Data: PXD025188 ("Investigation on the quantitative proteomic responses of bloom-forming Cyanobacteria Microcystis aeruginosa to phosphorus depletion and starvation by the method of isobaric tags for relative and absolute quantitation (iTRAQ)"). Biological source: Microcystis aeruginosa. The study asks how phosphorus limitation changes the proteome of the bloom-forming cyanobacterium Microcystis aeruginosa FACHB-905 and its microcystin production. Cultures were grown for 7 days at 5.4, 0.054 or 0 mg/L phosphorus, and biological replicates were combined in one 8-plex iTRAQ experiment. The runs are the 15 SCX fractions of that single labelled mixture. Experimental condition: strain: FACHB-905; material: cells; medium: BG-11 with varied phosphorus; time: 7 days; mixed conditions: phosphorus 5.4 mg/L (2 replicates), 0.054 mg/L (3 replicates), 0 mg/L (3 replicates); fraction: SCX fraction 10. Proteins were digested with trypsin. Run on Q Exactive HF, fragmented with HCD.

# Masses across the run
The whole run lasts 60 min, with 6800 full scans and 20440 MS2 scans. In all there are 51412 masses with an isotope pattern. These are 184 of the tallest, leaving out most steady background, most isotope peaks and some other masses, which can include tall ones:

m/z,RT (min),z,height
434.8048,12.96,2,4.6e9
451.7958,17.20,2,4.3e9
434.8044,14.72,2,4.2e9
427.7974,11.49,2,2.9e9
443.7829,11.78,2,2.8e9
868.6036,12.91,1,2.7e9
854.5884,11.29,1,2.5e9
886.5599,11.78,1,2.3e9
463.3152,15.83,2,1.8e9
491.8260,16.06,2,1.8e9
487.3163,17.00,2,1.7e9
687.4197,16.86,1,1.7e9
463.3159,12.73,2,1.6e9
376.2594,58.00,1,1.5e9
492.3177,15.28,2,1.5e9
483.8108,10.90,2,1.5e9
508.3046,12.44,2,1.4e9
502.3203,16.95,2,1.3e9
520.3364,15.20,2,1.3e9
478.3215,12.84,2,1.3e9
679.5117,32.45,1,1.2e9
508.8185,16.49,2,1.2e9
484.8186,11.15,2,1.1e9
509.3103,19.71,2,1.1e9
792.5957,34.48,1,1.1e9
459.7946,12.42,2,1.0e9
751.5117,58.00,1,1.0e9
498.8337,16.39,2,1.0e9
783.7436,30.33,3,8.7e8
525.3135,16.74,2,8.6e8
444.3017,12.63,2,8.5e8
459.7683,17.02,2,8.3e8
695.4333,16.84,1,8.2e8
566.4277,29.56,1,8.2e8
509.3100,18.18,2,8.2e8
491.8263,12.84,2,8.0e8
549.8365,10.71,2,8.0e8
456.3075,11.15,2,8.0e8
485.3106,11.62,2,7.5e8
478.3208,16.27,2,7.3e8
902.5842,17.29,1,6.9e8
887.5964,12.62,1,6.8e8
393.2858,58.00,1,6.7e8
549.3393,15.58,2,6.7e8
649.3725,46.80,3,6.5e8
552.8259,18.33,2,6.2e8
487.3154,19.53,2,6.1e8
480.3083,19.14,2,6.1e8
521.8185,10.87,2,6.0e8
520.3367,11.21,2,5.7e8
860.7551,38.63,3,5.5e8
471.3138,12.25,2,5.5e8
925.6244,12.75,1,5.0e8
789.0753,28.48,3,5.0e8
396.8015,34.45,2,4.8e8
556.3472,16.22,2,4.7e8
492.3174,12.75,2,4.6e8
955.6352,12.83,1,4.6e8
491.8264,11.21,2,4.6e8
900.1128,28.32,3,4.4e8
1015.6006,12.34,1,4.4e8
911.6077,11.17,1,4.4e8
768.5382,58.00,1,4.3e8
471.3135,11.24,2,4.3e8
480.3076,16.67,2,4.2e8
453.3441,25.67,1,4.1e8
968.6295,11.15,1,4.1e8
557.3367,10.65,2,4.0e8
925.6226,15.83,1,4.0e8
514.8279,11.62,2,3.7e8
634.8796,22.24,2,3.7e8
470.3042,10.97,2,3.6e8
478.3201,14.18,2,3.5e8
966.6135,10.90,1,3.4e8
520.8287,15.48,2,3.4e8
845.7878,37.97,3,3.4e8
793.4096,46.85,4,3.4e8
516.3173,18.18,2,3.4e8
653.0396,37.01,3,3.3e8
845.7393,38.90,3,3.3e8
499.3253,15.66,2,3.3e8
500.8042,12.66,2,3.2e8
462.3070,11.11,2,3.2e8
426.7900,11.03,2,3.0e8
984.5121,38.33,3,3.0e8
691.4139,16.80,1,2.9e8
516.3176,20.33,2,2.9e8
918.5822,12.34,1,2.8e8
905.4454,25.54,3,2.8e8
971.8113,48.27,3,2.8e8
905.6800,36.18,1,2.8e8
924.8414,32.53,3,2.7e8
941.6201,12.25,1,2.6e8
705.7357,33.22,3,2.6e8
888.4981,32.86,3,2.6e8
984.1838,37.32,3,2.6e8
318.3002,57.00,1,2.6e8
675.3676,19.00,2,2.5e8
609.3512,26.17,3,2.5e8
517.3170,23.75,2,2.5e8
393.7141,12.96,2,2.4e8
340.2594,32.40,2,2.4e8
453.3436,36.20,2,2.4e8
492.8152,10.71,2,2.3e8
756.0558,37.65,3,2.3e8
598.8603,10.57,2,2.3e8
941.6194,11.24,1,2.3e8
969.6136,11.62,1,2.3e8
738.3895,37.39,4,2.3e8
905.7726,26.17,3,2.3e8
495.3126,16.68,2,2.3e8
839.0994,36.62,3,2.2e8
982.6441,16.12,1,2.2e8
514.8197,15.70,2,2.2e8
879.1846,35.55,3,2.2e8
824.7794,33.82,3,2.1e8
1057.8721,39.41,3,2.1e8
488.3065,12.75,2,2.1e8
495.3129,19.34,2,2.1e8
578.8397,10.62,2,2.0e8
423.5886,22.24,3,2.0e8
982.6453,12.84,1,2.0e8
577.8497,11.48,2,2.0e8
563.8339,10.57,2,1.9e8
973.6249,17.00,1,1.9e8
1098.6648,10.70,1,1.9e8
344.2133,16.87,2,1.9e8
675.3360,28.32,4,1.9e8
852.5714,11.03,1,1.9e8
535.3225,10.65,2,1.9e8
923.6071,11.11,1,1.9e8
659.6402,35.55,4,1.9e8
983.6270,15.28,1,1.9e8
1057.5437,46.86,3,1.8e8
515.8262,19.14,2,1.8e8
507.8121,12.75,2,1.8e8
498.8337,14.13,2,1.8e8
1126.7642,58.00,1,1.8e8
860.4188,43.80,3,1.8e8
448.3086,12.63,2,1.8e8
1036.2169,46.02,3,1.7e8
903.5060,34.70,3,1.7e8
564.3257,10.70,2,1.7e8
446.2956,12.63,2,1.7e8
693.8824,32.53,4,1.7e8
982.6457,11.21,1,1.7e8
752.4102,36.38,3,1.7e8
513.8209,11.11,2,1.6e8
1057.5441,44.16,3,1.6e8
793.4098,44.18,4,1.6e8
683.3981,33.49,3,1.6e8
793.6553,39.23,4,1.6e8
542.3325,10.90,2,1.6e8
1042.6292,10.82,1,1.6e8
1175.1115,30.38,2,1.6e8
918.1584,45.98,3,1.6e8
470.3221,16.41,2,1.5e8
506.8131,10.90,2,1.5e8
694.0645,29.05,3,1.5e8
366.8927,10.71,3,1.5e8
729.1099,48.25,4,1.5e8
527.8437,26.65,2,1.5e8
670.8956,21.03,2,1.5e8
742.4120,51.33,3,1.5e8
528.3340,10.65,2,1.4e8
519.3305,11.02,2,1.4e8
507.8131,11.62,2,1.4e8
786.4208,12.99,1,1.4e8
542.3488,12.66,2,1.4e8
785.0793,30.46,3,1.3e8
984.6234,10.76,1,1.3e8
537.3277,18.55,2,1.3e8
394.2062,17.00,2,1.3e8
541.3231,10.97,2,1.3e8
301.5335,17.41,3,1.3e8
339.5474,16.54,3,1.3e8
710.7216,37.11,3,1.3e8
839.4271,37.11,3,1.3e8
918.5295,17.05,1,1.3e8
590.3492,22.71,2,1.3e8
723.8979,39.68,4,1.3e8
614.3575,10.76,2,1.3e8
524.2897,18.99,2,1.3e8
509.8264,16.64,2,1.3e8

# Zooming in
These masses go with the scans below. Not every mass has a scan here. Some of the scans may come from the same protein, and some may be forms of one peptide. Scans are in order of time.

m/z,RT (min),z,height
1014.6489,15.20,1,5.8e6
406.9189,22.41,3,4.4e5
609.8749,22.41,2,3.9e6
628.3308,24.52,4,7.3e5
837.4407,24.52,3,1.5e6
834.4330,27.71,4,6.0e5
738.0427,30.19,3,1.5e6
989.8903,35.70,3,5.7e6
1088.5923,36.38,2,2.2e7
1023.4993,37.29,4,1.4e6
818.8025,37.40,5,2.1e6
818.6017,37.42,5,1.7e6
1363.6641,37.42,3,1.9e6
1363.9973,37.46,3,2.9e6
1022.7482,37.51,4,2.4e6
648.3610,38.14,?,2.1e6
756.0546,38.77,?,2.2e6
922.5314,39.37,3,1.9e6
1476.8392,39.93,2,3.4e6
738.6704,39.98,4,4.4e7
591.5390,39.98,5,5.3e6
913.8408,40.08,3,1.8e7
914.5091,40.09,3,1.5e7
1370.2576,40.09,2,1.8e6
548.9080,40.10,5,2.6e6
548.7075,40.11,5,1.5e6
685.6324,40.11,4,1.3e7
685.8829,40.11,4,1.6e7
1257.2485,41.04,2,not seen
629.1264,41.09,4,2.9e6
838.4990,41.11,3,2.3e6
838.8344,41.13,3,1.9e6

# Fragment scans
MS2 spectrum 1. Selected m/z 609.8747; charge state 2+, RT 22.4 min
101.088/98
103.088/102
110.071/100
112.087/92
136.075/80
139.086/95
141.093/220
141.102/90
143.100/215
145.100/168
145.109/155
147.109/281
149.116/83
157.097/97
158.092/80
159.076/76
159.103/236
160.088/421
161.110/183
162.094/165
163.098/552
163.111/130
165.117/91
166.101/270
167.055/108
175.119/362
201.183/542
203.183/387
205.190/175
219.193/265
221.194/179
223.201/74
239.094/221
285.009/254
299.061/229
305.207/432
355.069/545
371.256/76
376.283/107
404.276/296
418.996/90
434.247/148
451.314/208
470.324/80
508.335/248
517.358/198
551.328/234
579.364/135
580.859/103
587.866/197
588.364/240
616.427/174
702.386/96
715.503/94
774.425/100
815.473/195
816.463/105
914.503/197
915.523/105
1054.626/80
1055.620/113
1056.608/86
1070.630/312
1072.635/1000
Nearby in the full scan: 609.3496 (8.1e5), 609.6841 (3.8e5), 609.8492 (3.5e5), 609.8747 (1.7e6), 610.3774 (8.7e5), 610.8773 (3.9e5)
Proposed peptide: [+304.2054]-VIVVTGGNR
Probability: 90%
Other contenders: none
Annotated peaks:
112.087 imm(R-NH3)
158.092 y1-NH3
175.119 y1
376.283 a1
404.276 b1
517.358 b2
616.427 b3
702.386 y7
715.503 b4
815.473 y8

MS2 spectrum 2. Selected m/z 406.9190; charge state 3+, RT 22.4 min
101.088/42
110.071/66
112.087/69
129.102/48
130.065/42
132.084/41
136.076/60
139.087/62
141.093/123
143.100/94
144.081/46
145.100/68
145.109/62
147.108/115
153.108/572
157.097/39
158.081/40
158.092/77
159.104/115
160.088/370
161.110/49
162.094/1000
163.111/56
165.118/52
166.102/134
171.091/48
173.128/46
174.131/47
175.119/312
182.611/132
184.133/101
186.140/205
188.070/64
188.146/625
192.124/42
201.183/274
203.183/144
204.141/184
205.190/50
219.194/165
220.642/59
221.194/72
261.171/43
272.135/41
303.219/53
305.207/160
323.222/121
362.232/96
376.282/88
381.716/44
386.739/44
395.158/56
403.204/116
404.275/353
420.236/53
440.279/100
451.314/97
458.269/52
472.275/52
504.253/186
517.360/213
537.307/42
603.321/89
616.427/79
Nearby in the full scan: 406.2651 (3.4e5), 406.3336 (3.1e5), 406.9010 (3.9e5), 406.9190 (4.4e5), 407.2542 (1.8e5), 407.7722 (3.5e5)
Same neutral mass as scan 1, at another charge and at about the same time. Shared peaks include that scan's b1, b2, b3 and y1.
Proposed peptide: [+304.2054]-VIVVTGGNR
Probability: 99%
Other contenders: none
Annotated peaks:
112.087 imm(R-NH3)
158.092 y1-NH3
175.119 y1
272.135 y2-NH3
376.282 a1
403.204 y4
404.275 b1
504.253 y5
517.360 b2
603.321 y6
616.427 b3

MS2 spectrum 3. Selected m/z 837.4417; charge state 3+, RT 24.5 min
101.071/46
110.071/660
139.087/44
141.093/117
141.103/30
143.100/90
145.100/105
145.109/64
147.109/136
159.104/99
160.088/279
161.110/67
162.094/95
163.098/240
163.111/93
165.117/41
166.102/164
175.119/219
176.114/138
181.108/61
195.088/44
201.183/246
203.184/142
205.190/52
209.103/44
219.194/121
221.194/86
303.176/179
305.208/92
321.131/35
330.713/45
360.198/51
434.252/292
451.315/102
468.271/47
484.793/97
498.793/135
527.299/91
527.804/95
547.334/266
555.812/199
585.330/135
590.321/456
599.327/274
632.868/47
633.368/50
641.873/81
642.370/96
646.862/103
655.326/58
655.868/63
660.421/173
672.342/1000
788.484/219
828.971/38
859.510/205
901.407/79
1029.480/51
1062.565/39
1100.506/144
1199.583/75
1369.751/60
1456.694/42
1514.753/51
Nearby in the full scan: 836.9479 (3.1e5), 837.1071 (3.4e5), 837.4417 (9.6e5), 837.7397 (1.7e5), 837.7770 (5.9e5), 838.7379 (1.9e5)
Proposed peptide: [+304.2054]-EIIQAHGGSIVAQNDPNTGGAR via the M+1 peak
Probability: 99%
Other contenders: none
Annotated peaks:
101.071 imm(Q)
110.071 imm(H)
175.119 y1
181.108 internal AH-CO
195.088 internal HG
209.103 internal AH
303.176 y3
360.198 y4
434.252 b1
498.793 b6(2+)
527.299 b7(2+)
527.804 b7(2+) isotope
547.334 b2
555.812 b8(2+)
590.321 b9-H2O(2+)
599.327 b9(2+)
646.862 b10-H2O(2+)
655.868 b10(2+)
660.421 b3
672.342 y7
788.484 b4
859.510 b5
901.407 y9
1029.480 y10
1100.506 y11
1199.583 y12
1456.694 y15

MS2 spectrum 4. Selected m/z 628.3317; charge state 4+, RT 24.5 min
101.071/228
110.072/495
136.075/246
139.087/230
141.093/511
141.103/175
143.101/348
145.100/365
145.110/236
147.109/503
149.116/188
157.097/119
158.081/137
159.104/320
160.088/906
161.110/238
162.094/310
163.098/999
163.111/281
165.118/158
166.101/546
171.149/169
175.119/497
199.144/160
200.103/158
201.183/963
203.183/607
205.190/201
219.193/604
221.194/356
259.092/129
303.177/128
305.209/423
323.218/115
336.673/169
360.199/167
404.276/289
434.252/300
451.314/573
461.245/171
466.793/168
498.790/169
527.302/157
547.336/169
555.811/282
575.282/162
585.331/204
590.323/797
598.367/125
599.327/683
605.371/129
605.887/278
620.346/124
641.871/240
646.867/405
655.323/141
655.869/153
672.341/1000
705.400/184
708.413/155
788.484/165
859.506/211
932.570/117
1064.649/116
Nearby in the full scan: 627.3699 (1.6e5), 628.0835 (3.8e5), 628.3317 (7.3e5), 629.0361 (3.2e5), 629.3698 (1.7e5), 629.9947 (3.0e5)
Proposed peptide: [+304.2054]-EIIQAHGGSIVAQNDPNTGGAR via the M+1 peak
Probability: 95%
Other contenders: none
Annotated peaks:
101.071 imm(Q)
110.072 imm(H)
175.119 y1
303.177 y3
305.209 intact tag
336.673 y7(2+)
360.199 y4
434.252 b1
461.245 y5
498.790 b6(2+)
527.302 b7(2+)
547.336 b2
555.811 b8(2+)
575.282 y6
590.323 b9-H2O(2+)
599.327 b9(2+)
646.867 b10-H2O(2+)
655.323 y7-NH3
655.869 b10(2+)
672.341 y7
705.400 b11(2+)
788.484 b4
859.506 b5

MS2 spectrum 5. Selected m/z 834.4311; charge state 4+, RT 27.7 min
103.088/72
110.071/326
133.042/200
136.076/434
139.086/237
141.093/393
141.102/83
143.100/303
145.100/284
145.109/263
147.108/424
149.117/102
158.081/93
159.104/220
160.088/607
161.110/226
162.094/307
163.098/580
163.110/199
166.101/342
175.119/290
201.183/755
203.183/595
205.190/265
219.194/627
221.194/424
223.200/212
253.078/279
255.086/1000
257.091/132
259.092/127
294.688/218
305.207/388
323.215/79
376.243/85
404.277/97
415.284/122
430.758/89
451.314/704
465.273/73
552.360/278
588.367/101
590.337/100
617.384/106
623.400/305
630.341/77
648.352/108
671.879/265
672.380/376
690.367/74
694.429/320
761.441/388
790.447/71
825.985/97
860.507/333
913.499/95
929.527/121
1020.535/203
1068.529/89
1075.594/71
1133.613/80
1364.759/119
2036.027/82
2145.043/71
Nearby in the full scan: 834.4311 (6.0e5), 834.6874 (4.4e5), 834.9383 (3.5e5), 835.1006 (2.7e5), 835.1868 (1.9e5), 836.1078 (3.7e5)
Proposed peptide: [+304.2054]-QAGSIVC[+57.0215]ISSISGDRGNAGQTNYAATK[+304.2054]
Probability: 90%
Other contenders: none
Annotated peaks:
133.042 imm(C(cam))
136.076 imm(Y)
451.314 y1
552.360 y2
623.400 y3
630.341 b4-H2O
648.352 b4
694.429 y4
761.441 b5
860.507 b6
1020.535 b7
1133.613 b8

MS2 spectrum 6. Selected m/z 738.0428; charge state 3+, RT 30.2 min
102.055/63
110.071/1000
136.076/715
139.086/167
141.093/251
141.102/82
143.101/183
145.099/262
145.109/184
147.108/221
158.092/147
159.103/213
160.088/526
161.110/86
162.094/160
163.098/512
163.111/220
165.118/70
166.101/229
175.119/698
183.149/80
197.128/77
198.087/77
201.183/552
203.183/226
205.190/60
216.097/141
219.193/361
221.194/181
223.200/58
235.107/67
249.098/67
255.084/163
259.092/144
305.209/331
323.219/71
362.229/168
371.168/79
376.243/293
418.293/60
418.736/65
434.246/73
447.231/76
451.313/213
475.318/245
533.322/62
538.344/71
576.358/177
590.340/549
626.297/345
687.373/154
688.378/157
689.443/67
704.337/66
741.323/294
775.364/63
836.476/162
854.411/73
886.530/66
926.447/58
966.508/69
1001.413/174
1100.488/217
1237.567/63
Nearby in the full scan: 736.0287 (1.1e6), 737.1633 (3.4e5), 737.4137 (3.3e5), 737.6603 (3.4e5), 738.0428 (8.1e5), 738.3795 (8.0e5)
Proposed peptide: [+304.2054]-AVDFVAGGTYAIDGHQER via the M+2 peak
Probability: 90%
Other contenders: none
Annotated peaks:
102.055 imm(E)
110.071 imm(H)
136.076 imm(Y)
158.092 y1-NH3
175.119 y1
198.087 internal GGT-H2O
216.097 internal GGT
305.209 intact tag
371.168 y6(2+)
376.243 b1
475.318 b2
590.340 b3
626.297 y5
741.323 y6
836.476 b5
854.411 y7

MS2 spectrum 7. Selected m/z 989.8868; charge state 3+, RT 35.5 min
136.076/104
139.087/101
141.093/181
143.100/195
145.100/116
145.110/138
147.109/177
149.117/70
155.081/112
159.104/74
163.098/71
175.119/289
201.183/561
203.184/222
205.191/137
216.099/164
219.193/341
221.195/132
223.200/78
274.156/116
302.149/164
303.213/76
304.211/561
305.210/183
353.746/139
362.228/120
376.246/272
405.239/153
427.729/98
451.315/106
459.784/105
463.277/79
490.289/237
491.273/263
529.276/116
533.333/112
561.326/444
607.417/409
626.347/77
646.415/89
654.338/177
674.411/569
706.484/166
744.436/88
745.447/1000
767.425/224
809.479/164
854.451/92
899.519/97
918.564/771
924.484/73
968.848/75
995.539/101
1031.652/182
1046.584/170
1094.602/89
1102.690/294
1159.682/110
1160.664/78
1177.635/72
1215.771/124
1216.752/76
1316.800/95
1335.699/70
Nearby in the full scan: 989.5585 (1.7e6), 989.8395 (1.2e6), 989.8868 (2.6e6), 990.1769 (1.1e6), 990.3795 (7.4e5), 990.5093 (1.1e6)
Proposed peptide: [+304.2054]-ANAIAPGFINTEM[+15.9949]TLAIPDK[+304.2054]VR via the M+1 peak
Probability: 80%
Other contenders: [+304.2054]-ANAIAPGFIN[+0.9840]TEM[+15.9949]TLAIPDK[+304.2054]VR (prob. 20%)
Annotated peaks (best match):
155.081 internal PG
175.119 y1
216.099 internal NT
302.149 internal PGF
305.210 intact tag
353.746 y3(2+)
376.246 b1
459.784 y5(2+)
490.289 b2
529.276 internal PGFIN
533.333 a3
561.326 b3
646.415 a4
674.411 b4
706.484 y3
745.447 b5
899.519 b7
918.564 y5
1031.652 y6
1046.584 b8
1102.690 y7
1159.682 b9
1215.771 y8
1316.800 y9

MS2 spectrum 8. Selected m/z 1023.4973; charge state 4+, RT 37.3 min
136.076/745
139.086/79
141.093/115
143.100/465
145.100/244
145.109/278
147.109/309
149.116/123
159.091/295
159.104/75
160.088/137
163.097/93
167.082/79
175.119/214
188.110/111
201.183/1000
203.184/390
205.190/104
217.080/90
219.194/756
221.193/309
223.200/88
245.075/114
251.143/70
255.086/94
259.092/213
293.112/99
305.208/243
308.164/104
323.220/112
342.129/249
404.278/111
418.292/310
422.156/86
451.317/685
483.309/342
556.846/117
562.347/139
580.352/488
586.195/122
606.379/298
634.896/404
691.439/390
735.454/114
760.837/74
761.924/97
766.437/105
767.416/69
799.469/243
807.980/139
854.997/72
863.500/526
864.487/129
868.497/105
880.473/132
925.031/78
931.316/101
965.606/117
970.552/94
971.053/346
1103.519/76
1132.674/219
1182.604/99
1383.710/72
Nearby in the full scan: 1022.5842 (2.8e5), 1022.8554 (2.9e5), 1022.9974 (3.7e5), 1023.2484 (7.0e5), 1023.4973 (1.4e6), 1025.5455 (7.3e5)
Proposed peptide: [+304.2054]-LK[+304.2054]DFVGISEQPEDEDETDYEEMNWEK[+304.2054] via the M+3 peak
Probability: 90%
Other contenders: none
Annotated peaks:
136.076 imm(Y)
159.091 imm(W)
305.208 intact tag
342.129 internal PED
418.292 b1
422.156 internal YEE
451.317 y1
483.309 b3(2+)
556.846 b4(2+)
562.347 y2-H2O
580.352 y2
586.195 internal PEDED
606.379 b5(2+)
634.896 b6(2+)
691.439 b7(2+)
766.437 y3
799.469 b9(2+)
854.997 b10-NH3(2+)
863.500 b10(2+)
880.473 y4
965.606 b3

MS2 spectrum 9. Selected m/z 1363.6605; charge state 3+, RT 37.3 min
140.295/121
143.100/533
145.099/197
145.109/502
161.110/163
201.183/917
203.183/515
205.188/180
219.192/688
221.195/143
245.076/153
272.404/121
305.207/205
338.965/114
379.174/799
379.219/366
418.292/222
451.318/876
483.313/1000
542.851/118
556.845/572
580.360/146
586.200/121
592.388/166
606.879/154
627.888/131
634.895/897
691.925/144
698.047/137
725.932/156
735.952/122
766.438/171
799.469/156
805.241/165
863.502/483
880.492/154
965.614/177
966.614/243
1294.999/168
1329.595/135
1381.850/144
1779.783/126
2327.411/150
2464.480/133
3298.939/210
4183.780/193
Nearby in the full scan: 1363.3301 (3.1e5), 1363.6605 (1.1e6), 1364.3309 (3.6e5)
Proposed peptide: [+304.2054]-LK[+304.2054]DFVGISEQPEDEDETDYEEMNWEK[+304.2054] via the M+1 peak
Probability: 90%
Other contenders: none
Annotated peaks:
418.292 b1
451.318 y1
483.313 b3(2+)
556.845 b4(2+)
580.360 y2
586.200 internal PEDED
634.895 b6(2+)
766.438 y3
799.469 b9(2+)
863.502 b10(2+)
880.492 y4
965.614 b3
966.614 b3 isotope
1381.850 b7

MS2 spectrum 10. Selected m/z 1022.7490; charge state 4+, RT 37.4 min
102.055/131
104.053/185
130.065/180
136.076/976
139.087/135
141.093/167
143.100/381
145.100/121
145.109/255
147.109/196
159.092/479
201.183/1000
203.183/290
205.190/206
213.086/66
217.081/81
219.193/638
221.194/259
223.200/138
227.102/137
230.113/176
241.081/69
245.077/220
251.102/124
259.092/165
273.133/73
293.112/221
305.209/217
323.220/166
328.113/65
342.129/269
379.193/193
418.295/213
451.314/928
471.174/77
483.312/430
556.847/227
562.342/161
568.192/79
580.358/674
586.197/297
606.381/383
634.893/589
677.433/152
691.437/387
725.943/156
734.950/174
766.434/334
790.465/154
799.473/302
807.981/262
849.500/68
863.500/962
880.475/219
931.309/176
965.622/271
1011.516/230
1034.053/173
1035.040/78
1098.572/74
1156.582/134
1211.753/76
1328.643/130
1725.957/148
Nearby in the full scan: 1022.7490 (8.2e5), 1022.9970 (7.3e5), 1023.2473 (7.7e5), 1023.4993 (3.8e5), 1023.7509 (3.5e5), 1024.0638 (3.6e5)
Proposed peptide: [+304.2054]-LK[+304.2054]DFVGISEQPEDEDETDYEEMNWEK[+304.2054]
Probability: 99%
Other contenders: none
Annotated peaks:
102.055 imm(E)
104.053 imm(M)
136.076 imm(Y)
159.092 imm(W)
217.081 internal SE
227.102 internal PE
241.081 internal EE-H2O
245.077 internal ED
259.092 internal EE
293.112 internal YE
305.209 intact tag
342.129 internal PED
418.295 b1
451.314 y1
483.312 b3(2+)
556.847 b4(2+)
562.342 y2-H2O
580.358 y2
586.197 internal PEDED
606.381 b5(2+)
634.893 b6(2+)
691.437 b7(2+)
725.943 b8-H2O(2+)
734.950 b8(2+)
766.434 y3
790.465 b9-H2O(2+)
799.473 b9(2+)
863.500 b10(2+)
880.475 y4
965.622 b3
1011.516 y5
1034.053 b13(2+)
1098.572 b14(2+)
1211.753 b5
1328.643 b18(2+)

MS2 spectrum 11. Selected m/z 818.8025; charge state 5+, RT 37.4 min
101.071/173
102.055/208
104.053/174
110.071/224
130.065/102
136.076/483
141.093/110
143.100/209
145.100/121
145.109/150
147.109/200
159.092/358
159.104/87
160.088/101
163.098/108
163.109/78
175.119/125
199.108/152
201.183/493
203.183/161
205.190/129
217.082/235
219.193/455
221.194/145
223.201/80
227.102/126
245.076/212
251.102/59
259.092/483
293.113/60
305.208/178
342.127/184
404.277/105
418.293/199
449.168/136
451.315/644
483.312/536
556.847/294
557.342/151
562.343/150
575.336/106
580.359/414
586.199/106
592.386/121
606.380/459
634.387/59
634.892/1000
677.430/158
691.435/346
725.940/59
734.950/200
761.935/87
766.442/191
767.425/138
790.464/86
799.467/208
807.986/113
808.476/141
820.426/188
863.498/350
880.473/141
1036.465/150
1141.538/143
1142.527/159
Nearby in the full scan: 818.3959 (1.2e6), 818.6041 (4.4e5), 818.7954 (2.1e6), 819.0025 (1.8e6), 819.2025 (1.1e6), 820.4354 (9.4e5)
Proposed peptide: [+304.2054]-LK[+304.2054]DFVGISEQPEDEDETDYEEMNWEK[+304.2054] via the M+2 peak
Probability: 95%
Other contenders: none
Annotated peaks:
101.071 imm(Q)
102.055 imm(E)
104.053 imm(M)
136.076 imm(Y)
159.092 imm(W)
199.108 internal PE-CO
217.082 internal SE
227.102 internal PE
245.076 internal ED
259.092 internal EE
293.113 internal YE
342.127 internal PED
418.293 b1
451.315 y1
483.312 b3(2+)
556.847 b4(2+)
562.343 y2-H2O
580.359 y2
586.199 internal PEDED
606.380 b5(2+)
634.892 b6(2+)
691.435 b7(2+)
725.940 b8-H2O(2+)
734.950 b8(2+)
766.442 y3
790.464 b9-H2O(2+)
799.467 b9(2+)
863.498 b10(2+)
880.473 y4

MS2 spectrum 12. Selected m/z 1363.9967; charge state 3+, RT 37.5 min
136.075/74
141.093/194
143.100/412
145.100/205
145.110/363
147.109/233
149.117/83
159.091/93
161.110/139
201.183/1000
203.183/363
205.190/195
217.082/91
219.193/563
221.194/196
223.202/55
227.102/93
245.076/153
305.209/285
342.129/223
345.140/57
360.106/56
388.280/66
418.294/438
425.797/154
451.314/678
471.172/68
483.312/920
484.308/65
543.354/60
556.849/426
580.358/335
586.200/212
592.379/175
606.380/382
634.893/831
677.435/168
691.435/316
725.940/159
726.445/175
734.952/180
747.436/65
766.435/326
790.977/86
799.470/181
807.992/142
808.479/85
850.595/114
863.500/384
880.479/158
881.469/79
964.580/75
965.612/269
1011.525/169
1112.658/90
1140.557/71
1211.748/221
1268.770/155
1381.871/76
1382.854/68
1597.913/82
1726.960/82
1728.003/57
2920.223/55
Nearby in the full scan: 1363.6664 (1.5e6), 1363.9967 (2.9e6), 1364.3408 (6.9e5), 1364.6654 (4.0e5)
Proposed peptide: [+304.2054]-LK[+304.2054]DFVGISEQPEDEDETDYEEMNWEK[+304.2054] via the M+2 peak
Probability: 99%
Other contenders: none
Annotated peaks:
136.075 imm(Y)
159.091 imm(W)
217.082 internal SE
227.102 internal PE
245.076 internal ED
305.209 intact tag
342.129 internal PED
345.140 internal SEQ
418.294 b1
425.797 b2(2+)
451.314 y1
471.172 internal PEDE
483.312 b3(2+)
556.849 b4(2+)
580.358 y2
586.200 internal PEDED
606.380 b5(2+)
634.893 b6(2+)
691.435 b7(2+)
725.940 b8-H2O(2+)
726.445 b8-NH3(2+)
734.952 b8(2+)
766.435 y3
799.470 b9(2+)
850.595 b2
863.500 b10(2+)
880.479 y4
965.612 b3
1011.525 y5
1140.557 y6
1211.748 b5
1268.770 b6
1381.871 b7
1597.913 b9

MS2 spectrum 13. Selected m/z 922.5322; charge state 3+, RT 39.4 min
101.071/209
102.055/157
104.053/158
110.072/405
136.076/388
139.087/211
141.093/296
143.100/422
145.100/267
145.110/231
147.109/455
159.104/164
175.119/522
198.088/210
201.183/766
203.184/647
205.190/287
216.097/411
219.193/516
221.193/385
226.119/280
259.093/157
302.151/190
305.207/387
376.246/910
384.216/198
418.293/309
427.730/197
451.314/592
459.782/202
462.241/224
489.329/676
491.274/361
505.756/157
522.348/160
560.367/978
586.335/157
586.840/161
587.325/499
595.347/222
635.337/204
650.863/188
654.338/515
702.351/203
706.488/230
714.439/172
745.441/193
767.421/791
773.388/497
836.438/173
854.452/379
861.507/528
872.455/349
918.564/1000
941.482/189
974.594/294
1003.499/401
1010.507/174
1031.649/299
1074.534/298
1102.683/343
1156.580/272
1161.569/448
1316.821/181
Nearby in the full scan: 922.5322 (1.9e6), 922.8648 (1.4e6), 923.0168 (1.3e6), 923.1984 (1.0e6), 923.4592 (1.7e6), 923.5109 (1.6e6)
Proposed peptide: [+304.2054]-AIAPGFINTEMTLAIPDK[+304.2054]VR
Probability: 99%
Other contenders: none
Annotated peaks:
102.055 imm(E)
104.053 imm(M)
175.119 y1
226.119 internal APG
302.151 internal PGF
376.246 b1
459.782 y5(2+)
489.329 b2
560.367 b3
706.488 y3
714.439 b5
861.507 b6
918.564 y5
974.594 b7
1031.649 y6
1102.683 y7
1316.821 y9

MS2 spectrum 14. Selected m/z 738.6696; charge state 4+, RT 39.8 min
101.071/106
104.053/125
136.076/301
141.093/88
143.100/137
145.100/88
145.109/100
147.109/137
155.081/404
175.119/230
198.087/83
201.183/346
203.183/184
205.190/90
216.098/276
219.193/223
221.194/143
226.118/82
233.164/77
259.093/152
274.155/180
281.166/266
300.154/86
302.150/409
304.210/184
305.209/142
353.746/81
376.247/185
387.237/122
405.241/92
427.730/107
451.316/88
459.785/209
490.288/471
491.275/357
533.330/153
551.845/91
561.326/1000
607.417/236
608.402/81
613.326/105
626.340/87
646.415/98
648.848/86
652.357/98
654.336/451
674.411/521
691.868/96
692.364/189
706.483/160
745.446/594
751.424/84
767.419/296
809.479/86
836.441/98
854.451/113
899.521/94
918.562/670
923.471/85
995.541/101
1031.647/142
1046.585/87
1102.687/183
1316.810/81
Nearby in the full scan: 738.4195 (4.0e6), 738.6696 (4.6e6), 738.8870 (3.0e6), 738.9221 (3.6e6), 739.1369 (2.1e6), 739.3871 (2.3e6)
Proposed peptide: [+304.2054]-ANAIAPGFINTEMTLAIPDK[+304.2054]VR via the M+1 peak
Probability: 85%
Other contenders: [+304.2054]-ANAIAPGFIN[+0.9840]TEMTLAIPDK[+304.2054]VR (prob. 10%)
Annotated peaks (best match):
104.053 imm(M)
155.081 internal PG
175.119 y1
198.087 internal NT-H2O
216.098 internal NT
226.118 internal APG
302.150 internal PGF
305.209 intact tag
353.746 y3(2+)
376.247 b1
459.785 y5(2+)
490.288 b2
533.330 a3
551.845 y7(2+)
561.326 b3
646.415 a4
674.411 b4
706.483 y3
745.446 b5
899.521 b7
918.562 y5
1031.647 y6
1046.585 b8
1102.687 y7
1316.810 y9

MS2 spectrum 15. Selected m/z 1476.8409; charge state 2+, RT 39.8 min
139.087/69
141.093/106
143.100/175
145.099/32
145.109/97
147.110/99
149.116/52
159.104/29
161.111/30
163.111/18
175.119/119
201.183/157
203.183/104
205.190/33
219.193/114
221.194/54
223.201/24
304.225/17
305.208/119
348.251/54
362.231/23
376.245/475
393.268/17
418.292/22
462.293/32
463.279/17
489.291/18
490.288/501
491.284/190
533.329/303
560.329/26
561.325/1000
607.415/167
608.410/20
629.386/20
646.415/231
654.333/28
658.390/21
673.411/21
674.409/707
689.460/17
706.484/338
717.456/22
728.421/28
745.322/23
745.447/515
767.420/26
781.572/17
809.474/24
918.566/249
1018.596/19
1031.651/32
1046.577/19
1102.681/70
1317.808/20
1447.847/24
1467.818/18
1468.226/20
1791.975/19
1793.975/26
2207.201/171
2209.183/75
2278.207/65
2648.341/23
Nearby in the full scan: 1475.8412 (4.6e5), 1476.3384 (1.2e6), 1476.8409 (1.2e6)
Proposed peptide: [+304.2054]-ANAIAPGFINTEMTLAIPDK[+304.2054]VR via the M+2 peak
Probability: 90%
Other contenders: [+304.2054]-ANAIAPGFIN[+0.9840]TEMTLAIPDK[+304.2054]VR via the M+1 peak (prob. 10%)
Annotated peaks (best match):
175.119 y1
305.208 intact tag
348.251 a1
376.245 b1
462.293 a2
490.288 b2
533.329 a3
561.325 b3
646.415 a4
674.409 b4
689.460 y3-NH3
706.484 y3
717.456 a5
728.421 b5-NH3
745.447 b5
918.566 y5
1018.596 a8
1031.651 y6
1046.577 b8
1102.681 y7
1447.847 y10
1791.975 y13

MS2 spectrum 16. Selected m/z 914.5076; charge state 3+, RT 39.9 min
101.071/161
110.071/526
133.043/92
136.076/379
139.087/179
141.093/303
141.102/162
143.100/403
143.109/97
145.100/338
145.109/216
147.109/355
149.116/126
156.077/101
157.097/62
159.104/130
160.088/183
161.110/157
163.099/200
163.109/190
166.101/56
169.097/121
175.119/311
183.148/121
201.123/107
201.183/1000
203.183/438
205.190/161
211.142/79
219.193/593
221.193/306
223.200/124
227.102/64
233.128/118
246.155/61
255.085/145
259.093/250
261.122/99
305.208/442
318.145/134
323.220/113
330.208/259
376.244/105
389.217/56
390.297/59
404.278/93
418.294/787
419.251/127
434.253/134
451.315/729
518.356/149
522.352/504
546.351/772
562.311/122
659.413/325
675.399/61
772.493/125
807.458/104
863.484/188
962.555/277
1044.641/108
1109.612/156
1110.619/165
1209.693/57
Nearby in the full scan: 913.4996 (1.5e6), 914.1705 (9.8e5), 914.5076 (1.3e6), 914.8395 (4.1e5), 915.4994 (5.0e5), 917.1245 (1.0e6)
Proposed peptide: [+304.2054]-LQPYGVFVDC[+57.0215]GGVTGLLHAK[+304.2054] via the M+2 peak
Probability: 90%
Other contenders: none
Annotated peaks:
101.071 imm(Q)
110.071 imm(H)
133.043 imm(C(cam))
136.076 imm(Y)
305.208 intact tag
318.145 internal PYG
330.208 y3(2+)
390.297 a1
418.294 b1
451.315 y1
518.356 a2
522.352 y2
546.351 b2
659.413 y3
772.493 y4
863.484 b5
962.555 b6
1109.612 b7
1110.619 b7 isotope

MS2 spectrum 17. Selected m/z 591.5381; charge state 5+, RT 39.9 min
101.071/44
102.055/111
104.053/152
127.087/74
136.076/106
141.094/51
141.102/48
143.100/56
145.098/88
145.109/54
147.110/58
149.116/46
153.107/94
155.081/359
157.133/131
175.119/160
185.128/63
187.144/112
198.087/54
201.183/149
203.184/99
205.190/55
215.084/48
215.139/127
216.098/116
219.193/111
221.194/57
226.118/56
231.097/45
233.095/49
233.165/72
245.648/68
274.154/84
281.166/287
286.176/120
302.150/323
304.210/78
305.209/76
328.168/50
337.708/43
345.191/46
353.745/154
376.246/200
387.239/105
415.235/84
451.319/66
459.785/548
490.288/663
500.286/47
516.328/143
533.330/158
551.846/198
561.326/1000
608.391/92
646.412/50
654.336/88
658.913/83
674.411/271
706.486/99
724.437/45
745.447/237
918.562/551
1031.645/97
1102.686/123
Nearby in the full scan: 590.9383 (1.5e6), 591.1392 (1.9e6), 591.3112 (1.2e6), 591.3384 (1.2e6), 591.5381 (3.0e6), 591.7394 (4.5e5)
Proposed peptide: [+304.2054]-ANAIAPGFINTEMTLAIPDK[+304.2054]VR via the M+3 peak
Probability: 80%
Other contenders: [+304.2054]-ANAIAPGFIN[+0.9840]TEMTLAIPDK[+304.2054]VR via the M+2 peak (prob. 20%)
Annotated peaks (best match):
102.055 imm(E)
104.053 imm(M)
127.087 internal PG-CO
155.081 internal PG
157.133 internal AI-CO
175.119 y1
185.128 internal AI
187.144 internal TL-CO
198.087 internal NT-H2O
215.084 internal MT-H2O
215.139 internal TL
216.098 internal NT
226.118 internal APG
231.097 internal TE
233.095 internal MT
286.176 internal TLA
302.150 internal PGF
305.209 intact tag
353.745 y3(2+)
376.246 b1
415.235 internal PGFI
459.785 y5(2+)
490.288 b2
516.328 y6(2+)
533.330 a3
551.846 y7(2+)
561.326 b3
608.391 y8(2+)
646.412 a4
658.913 y9(2+)
674.411 b4
706.486 y3
724.437 y10(2+)
745.447 b5
918.562 y5
1031.645 y6
1102.686 y7

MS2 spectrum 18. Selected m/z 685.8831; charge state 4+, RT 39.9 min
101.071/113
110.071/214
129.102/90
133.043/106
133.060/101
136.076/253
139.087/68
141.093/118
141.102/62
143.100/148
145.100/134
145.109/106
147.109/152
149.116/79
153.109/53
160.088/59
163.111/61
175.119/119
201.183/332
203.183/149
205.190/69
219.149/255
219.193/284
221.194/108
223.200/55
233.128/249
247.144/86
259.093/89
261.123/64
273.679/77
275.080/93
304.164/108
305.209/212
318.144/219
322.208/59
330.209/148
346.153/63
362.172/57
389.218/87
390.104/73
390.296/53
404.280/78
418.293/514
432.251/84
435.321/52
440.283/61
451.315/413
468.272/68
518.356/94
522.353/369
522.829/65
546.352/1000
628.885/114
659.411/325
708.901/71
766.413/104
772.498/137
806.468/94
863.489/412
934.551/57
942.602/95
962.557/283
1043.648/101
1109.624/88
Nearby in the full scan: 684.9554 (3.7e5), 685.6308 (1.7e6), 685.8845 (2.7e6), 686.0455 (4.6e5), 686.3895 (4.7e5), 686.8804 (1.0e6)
Proposed peptide: [+304.2054]-LQPYGVFVDC[+57.0215]GGVTGLLHAK[+304.2054] via the M+1 peak
Probability: 99%
Other contenders: none
Annotated peaks:
101.071 imm(Q)
110.071 imm(H)
133.043 imm(C(cam))
136.076 imm(Y)
219.149 internal VF-CO
233.128 internal PY-CO
247.144 internal VF
261.123 internal PY
275.080 internal C[+57.0215]GG
304.164 internal GVF
305.209 intact tag
318.144 internal PYG
330.209 y3(2+)
362.172 internal FVD
390.104 internal DC[+57.0215]GG
390.296 a1
418.293 b1
451.315 y1
518.356 a2
522.353 y2
546.352 b2
628.885 y10(2+)
659.411 y3
708.901 y11(2+)
766.413 y12(2+)
772.498 y4
806.468 b4
863.489 b5
942.602 y6
962.557 b6
1043.648 y7
1109.624 b7

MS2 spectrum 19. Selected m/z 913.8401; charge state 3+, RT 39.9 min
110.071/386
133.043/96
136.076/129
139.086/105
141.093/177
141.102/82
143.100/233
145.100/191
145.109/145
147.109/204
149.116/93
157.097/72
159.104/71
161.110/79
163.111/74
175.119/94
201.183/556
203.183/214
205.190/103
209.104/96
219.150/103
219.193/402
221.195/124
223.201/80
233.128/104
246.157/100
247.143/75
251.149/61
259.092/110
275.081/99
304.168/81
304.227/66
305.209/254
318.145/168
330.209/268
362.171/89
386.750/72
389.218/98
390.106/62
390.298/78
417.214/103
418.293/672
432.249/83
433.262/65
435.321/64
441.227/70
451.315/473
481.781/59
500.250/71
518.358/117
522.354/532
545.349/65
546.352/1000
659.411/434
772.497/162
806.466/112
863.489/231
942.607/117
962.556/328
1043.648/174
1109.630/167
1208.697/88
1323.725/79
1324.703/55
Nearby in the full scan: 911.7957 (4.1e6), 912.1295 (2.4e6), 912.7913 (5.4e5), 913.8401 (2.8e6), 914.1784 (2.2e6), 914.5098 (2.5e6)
Proposed peptide: [+304.2054]-LQPYGVFVDC[+57.0215]GGVTGLLHAK[+304.2054]
Probability: 99%
Other contenders: none
Annotated peaks:
110.071 imm(H)
133.043 imm(C(cam))
136.076 imm(Y)
157.097 internal GV
209.104 internal HA
219.150 internal VF-CO
247.143 internal VF
251.149 internal LH
275.081 internal C[+57.0215]GG
305.209 intact tag
318.145 internal PYG
330.209 y3(2+)
362.171 internal FVD
386.750 y4(2+)
390.106 internal DC[+57.0215]GG
390.298 a1
417.214 internal PYGV
418.293 b1
451.315 y1
518.358 a2
522.354 y2
546.352 b2
659.411 y3
772.497 y4
806.466 b4
863.489 b5
942.607 y6
962.556 b6
1043.648 y7
1109.630 b7
1208.697 b8
1323.725 b9

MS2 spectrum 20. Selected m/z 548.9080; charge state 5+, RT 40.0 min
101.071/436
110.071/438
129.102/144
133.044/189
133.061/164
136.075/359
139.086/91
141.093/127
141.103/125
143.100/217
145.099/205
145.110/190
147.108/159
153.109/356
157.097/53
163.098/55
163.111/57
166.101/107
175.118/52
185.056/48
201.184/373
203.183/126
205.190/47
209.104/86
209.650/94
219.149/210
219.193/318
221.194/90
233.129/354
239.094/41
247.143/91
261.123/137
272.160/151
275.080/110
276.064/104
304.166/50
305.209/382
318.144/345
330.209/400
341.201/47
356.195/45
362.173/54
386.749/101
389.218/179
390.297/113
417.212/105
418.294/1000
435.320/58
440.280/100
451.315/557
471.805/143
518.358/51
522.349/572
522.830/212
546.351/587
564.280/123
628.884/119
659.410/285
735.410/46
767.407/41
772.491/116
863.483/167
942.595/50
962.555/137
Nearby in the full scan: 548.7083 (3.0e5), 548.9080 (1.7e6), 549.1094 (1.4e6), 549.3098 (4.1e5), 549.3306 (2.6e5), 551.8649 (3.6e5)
Proposed peptide: [+304.2054]-LQPYGVFVDC[+57.0215]GGVTGLLHAK[+304.2054] via the M+1 peak
Probability: 99%
Other contenders: none
Annotated peaks:
101.071 imm(Q)
110.071 imm(H)
129.102 internal GV-CO
133.044 imm(C(cam))
136.075 imm(Y)
157.097 internal GV
219.149 internal VF-CO
233.129 internal PY-CO
247.143 internal VF
261.123 internal PY
272.160 internal TGL
275.080 internal C[+57.0215]GG
276.064 internal DC[+57.0215]
304.166 internal GVF
305.209 intact tag
318.144 internal PYG
330.209 y3(2+)
386.749 y4(2+)
390.297 a1
417.212 internal PYGV
418.294 b1
451.315 y1
471.805 y6(2+)
518.358 a2
522.349 y2
546.351 b2
564.280 internal PYGVF
628.884 y10(2+)
659.410 y3
772.491 y4
863.483 b5
942.595 y6
962.555 b6

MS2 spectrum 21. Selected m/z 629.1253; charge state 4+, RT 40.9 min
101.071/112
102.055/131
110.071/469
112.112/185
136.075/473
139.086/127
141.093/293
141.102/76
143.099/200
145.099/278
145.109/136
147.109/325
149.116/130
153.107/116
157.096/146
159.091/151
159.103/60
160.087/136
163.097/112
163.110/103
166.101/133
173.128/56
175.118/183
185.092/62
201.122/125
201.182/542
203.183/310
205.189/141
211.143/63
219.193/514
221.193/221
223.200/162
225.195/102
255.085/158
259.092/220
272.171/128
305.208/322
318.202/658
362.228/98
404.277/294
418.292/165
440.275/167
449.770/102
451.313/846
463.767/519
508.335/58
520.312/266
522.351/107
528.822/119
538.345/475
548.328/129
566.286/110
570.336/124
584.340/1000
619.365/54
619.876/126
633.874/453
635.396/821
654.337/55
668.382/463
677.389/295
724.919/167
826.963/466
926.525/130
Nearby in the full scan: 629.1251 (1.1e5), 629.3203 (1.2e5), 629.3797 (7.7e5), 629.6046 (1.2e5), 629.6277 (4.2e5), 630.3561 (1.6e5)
Proposed peptide: [+304.2054]-VTLGGGHLQVSLADLLPSK[+304.2054]
Probability: 99%
Other contenders: none
Annotated peaks:
101.071 imm(Q)
110.071 imm(H)
157.096 internal PS-CO
173.128 internal SL-CO
185.092 internal PS
201.122 internal SL
211.143 internal LP
305.208 intact tag
318.202 y3(2+)
404.277 b1
451.313 y1
463.767 b7(2+)
520.312 b8(2+)
538.345 y2
584.340 b9(2+)
633.874 b10(2+)
635.396 y3
668.382 b11-H2O(2+)
677.389 b11(2+)
724.919 b12-H2O(2+)
826.963 b14(2+)
926.525 b7

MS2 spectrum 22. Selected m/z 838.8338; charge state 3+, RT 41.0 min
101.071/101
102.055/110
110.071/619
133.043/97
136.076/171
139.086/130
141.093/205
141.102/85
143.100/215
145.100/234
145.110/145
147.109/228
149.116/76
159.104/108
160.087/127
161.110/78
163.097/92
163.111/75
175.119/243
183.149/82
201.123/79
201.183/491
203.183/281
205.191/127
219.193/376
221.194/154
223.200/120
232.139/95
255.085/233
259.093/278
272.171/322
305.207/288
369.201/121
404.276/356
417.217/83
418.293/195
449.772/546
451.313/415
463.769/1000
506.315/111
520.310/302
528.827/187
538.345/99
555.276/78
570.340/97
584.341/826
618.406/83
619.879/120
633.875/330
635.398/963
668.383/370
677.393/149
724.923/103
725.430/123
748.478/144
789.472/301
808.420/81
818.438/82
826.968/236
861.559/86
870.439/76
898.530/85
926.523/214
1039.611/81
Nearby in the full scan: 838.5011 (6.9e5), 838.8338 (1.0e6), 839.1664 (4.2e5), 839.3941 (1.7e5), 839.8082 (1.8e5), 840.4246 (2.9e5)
Proposed peptide: [+304.2054]-VTLGGGHLQVSLADLLPSK[+304.2054] via the M+1 peak
Probability: 99%
Other contenders: none
Annotated peaks:
101.071 imm(Q)
110.071 imm(H)
201.123 internal SL
305.207 intact tag
404.276 b1
451.313 y1
463.769 b7(2+)
520.310 b8(2+)
538.345 y2
584.341 b9(2+)
618.406 b3
633.875 b10(2+)
635.398 y3
668.383 b11-H2O(2+)
677.393 b11(2+)
724.923 b12-H2O(2+)
725.430 b12-H2O(2+) isotope
748.478 y4
789.472 b6
818.438 b14-NH3(2+)
826.968 b14(2+)
861.559 y5
898.530 a7
926.523 b7
1039.611 b8

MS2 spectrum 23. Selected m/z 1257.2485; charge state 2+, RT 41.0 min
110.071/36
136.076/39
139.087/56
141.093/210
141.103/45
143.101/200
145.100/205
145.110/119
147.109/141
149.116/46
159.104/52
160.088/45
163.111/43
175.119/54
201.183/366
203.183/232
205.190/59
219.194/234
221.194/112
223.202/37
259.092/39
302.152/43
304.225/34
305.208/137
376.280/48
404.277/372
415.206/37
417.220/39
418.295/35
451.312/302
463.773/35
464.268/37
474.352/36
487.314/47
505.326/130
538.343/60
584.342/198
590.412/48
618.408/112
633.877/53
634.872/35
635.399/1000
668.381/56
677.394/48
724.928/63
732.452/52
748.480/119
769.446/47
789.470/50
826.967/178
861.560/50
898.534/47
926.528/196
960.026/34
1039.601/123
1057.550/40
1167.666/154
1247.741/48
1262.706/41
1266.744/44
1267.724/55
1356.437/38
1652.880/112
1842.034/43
The same neutral mass as scan 21, in a different charge state and at about the same time. Shared peaks include scan 21's b7, b9(2+), b10(2+), b11(2+), b14(2+), y1, y2 and y3.
Proposed peptide: [+304.2054]-VTLGGGHLQVSLADLLPSK[+304.2054]
Probability: 99%
Other contenders: none
Annotated peaks:
110.071 imm(H)
305.208 intact tag
376.280 a1
404.277 b1
451.312 y1
487.314 b2-H2O
505.326 b2
538.343 y2
584.342 b9(2+)
590.412 a3
618.408 b3
633.877 b10(2+)
635.399 y3
668.381 b11-H2O(2+)
677.394 b11(2+)
724.928 b12-H2O(2+)
732.452 b5
748.480 y4
769.446 b13(2+)
789.470 b6
826.967 b14(2+)
861.560 y5
898.534 a7
926.528 b7
1039.601 b8
1167.666 b9
1247.741 y9
1266.744 b10

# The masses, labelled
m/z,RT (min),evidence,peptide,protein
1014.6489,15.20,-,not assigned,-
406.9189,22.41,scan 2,[+304.2054]-VIVVTGGNR,phaB
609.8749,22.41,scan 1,[+304.2054]-VIVVTGGNR,phaB
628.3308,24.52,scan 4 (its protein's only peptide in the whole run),[+304.2054]-EIIQAHGGSIVAQNDPNTGGAR via the M+1 peak,histidine kinase (B0JY49) (rests on one peptide)
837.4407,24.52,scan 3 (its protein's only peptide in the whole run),[+304.2054]-EIIQAHGGSIVAQNDPNTGGAR via the M+1 peak,histidine kinase (B0JY49) (rests on one peptide)
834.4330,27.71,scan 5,[+304.2054]-QAGSIVC[+57.0215]ISSISGDRGNAGQTNYAATK[+304.2054],phaB
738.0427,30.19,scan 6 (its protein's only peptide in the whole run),[+304.2054]-AVDFVAGGTYAIDGHQER via the M+2 peak,ycf50 (rests on one peptide)
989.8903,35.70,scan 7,[+304.2054]-ANAIAPGFINTEM[+15.9949]TLAIPDK[+304.2054]VR via the M+1 peak (uncertain),phaB
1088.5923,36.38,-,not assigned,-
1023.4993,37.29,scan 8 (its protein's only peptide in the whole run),[+304.2054]-LK[+304.2054]DFVGISEQPEDEDETDYEEMNWEK[+304.2054] via the M+3 peak,ycf50 (rests on one peptide)
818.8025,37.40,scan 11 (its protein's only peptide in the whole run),[+304.2054]-LK[+304.2054]DFVGISEQPEDEDETDYEEMNWEK[+304.2054] via the M+2 peak,ycf50 (rests on one peptide)
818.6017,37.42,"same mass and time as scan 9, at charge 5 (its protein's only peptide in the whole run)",[+304.2054]-LK[+304.2054]DFVGISEQPEDEDETDYEEMNWEK[+304.2054] via the M+1 peak,ycf50 (rests on one peptide)
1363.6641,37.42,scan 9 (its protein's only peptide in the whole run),[+304.2054]-LK[+304.2054]DFVGISEQPEDEDETDYEEMNWEK[+304.2054] via the M+1 peak,ycf50 (rests on one peptide)
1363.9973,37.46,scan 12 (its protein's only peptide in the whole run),[+304.2054]-LK[+304.2054]DFVGISEQPEDEDETDYEEMNWEK[+304.2054] via the M+2 peak,ycf50 (rests on one peptide)
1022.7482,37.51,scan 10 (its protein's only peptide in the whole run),[+304.2054]-LK[+304.2054]DFVGISEQPEDEDETDYEEMNWEK[+304.2054],ycf50 (rests on one peptide)
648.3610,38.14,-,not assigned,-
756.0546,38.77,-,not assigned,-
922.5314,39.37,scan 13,[+304.2054]-AIAPGFINTEMTLAIPDK[+304.2054]VR,phaB
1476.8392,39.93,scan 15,[+304.2054]-ANAIAPGFINTEMTLAIPDK[+304.2054]VR via the M+2 peak,phaB
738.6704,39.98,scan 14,[+304.2054]-ANAIAPGFINTEMTLAIPDK[+304.2054]VR via the M+1 peak,phaB
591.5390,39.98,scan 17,[+304.2054]-ANAIAPGFINTEMTLAIPDK[+304.2054]VR via the M+3 peak (uncertain),phaB
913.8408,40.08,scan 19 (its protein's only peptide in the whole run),[+304.2054]-LQPYGVFVDC[+57.0215]GGVTGLLHAK[+304.2054],nbp1 (rests on one peptide)
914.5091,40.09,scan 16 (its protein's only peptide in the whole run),[+304.2054]-LQPYGVFVDC[+57.0215]GGVTGLLHAK[+304.2054] via the M+2 peak,nbp1 (rests on one peptide)
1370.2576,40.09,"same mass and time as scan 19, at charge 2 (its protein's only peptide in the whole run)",[+304.2054]-LQPYGVFVDC[+57.0215]GGVTGLLHAK[+304.2054],nbp1 (rests on one peptide)
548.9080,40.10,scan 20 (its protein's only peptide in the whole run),[+304.2054]-LQPYGVFVDC[+57.0215]GGVTGLLHAK[+304.2054] via the M+1 peak,nbp1 (rests on one peptide)
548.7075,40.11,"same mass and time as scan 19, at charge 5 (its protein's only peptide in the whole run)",[+304.2054]-LQPYGVFVDC[+57.0215]GGVTGLLHAK[+304.2054],nbp1 (rests on one peptide)
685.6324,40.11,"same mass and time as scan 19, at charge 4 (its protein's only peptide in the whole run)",[+304.2054]-LQPYGVFVDC[+57.0215]GGVTGLLHAK[+304.2054],nbp1 (rests on one peptide)
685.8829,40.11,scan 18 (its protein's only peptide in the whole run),[+304.2054]-LQPYGVFVDC[+57.0215]GGVTGLLHAK[+304.2054] via the M+1 peak,nbp1 (rests on one peptide)
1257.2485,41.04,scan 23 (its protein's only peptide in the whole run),[+304.2054]-VTLGGGHLQVSLADLLPSK[+304.2054],Thylakoid-associated protein (B0JK67) (rests on one peptide)
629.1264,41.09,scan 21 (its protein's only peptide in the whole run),[+304.2054]-VTLGGGHLQVSLADLLPSK[+304.2054],Thylakoid-associated protein (B0JK67) (rests on one peptide)
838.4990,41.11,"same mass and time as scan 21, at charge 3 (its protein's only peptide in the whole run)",[+304.2054]-VTLGGGHLQVSLADLLPSK[+304.2054],Thylakoid-associated protein (B0JK67) (rests on one peptide)
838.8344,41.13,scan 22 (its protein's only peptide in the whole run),[+304.2054]-VTLGGGHLQVSLADLLPSK[+304.2054] via the M+1 peak,Thylakoid-associated protein (B0JK67) (rests on one peptide)

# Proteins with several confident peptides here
- Scans 1, 2, 5, 7, 13, 14, 15 and 17: 4 peptides of PHA-specific acetoacetyl-CoA reductase (phaB, B0JWU0). These scans cover residues 10-18, 123-149 and 170-191 of its 238 residues.
- Scans 6, 8, 9, 10, 11 and 12: 2 peptides of Cell division protein SepF (ycf50, B0JHK1). These scans cover residues 8-33 and 123-140 of its 190 residues.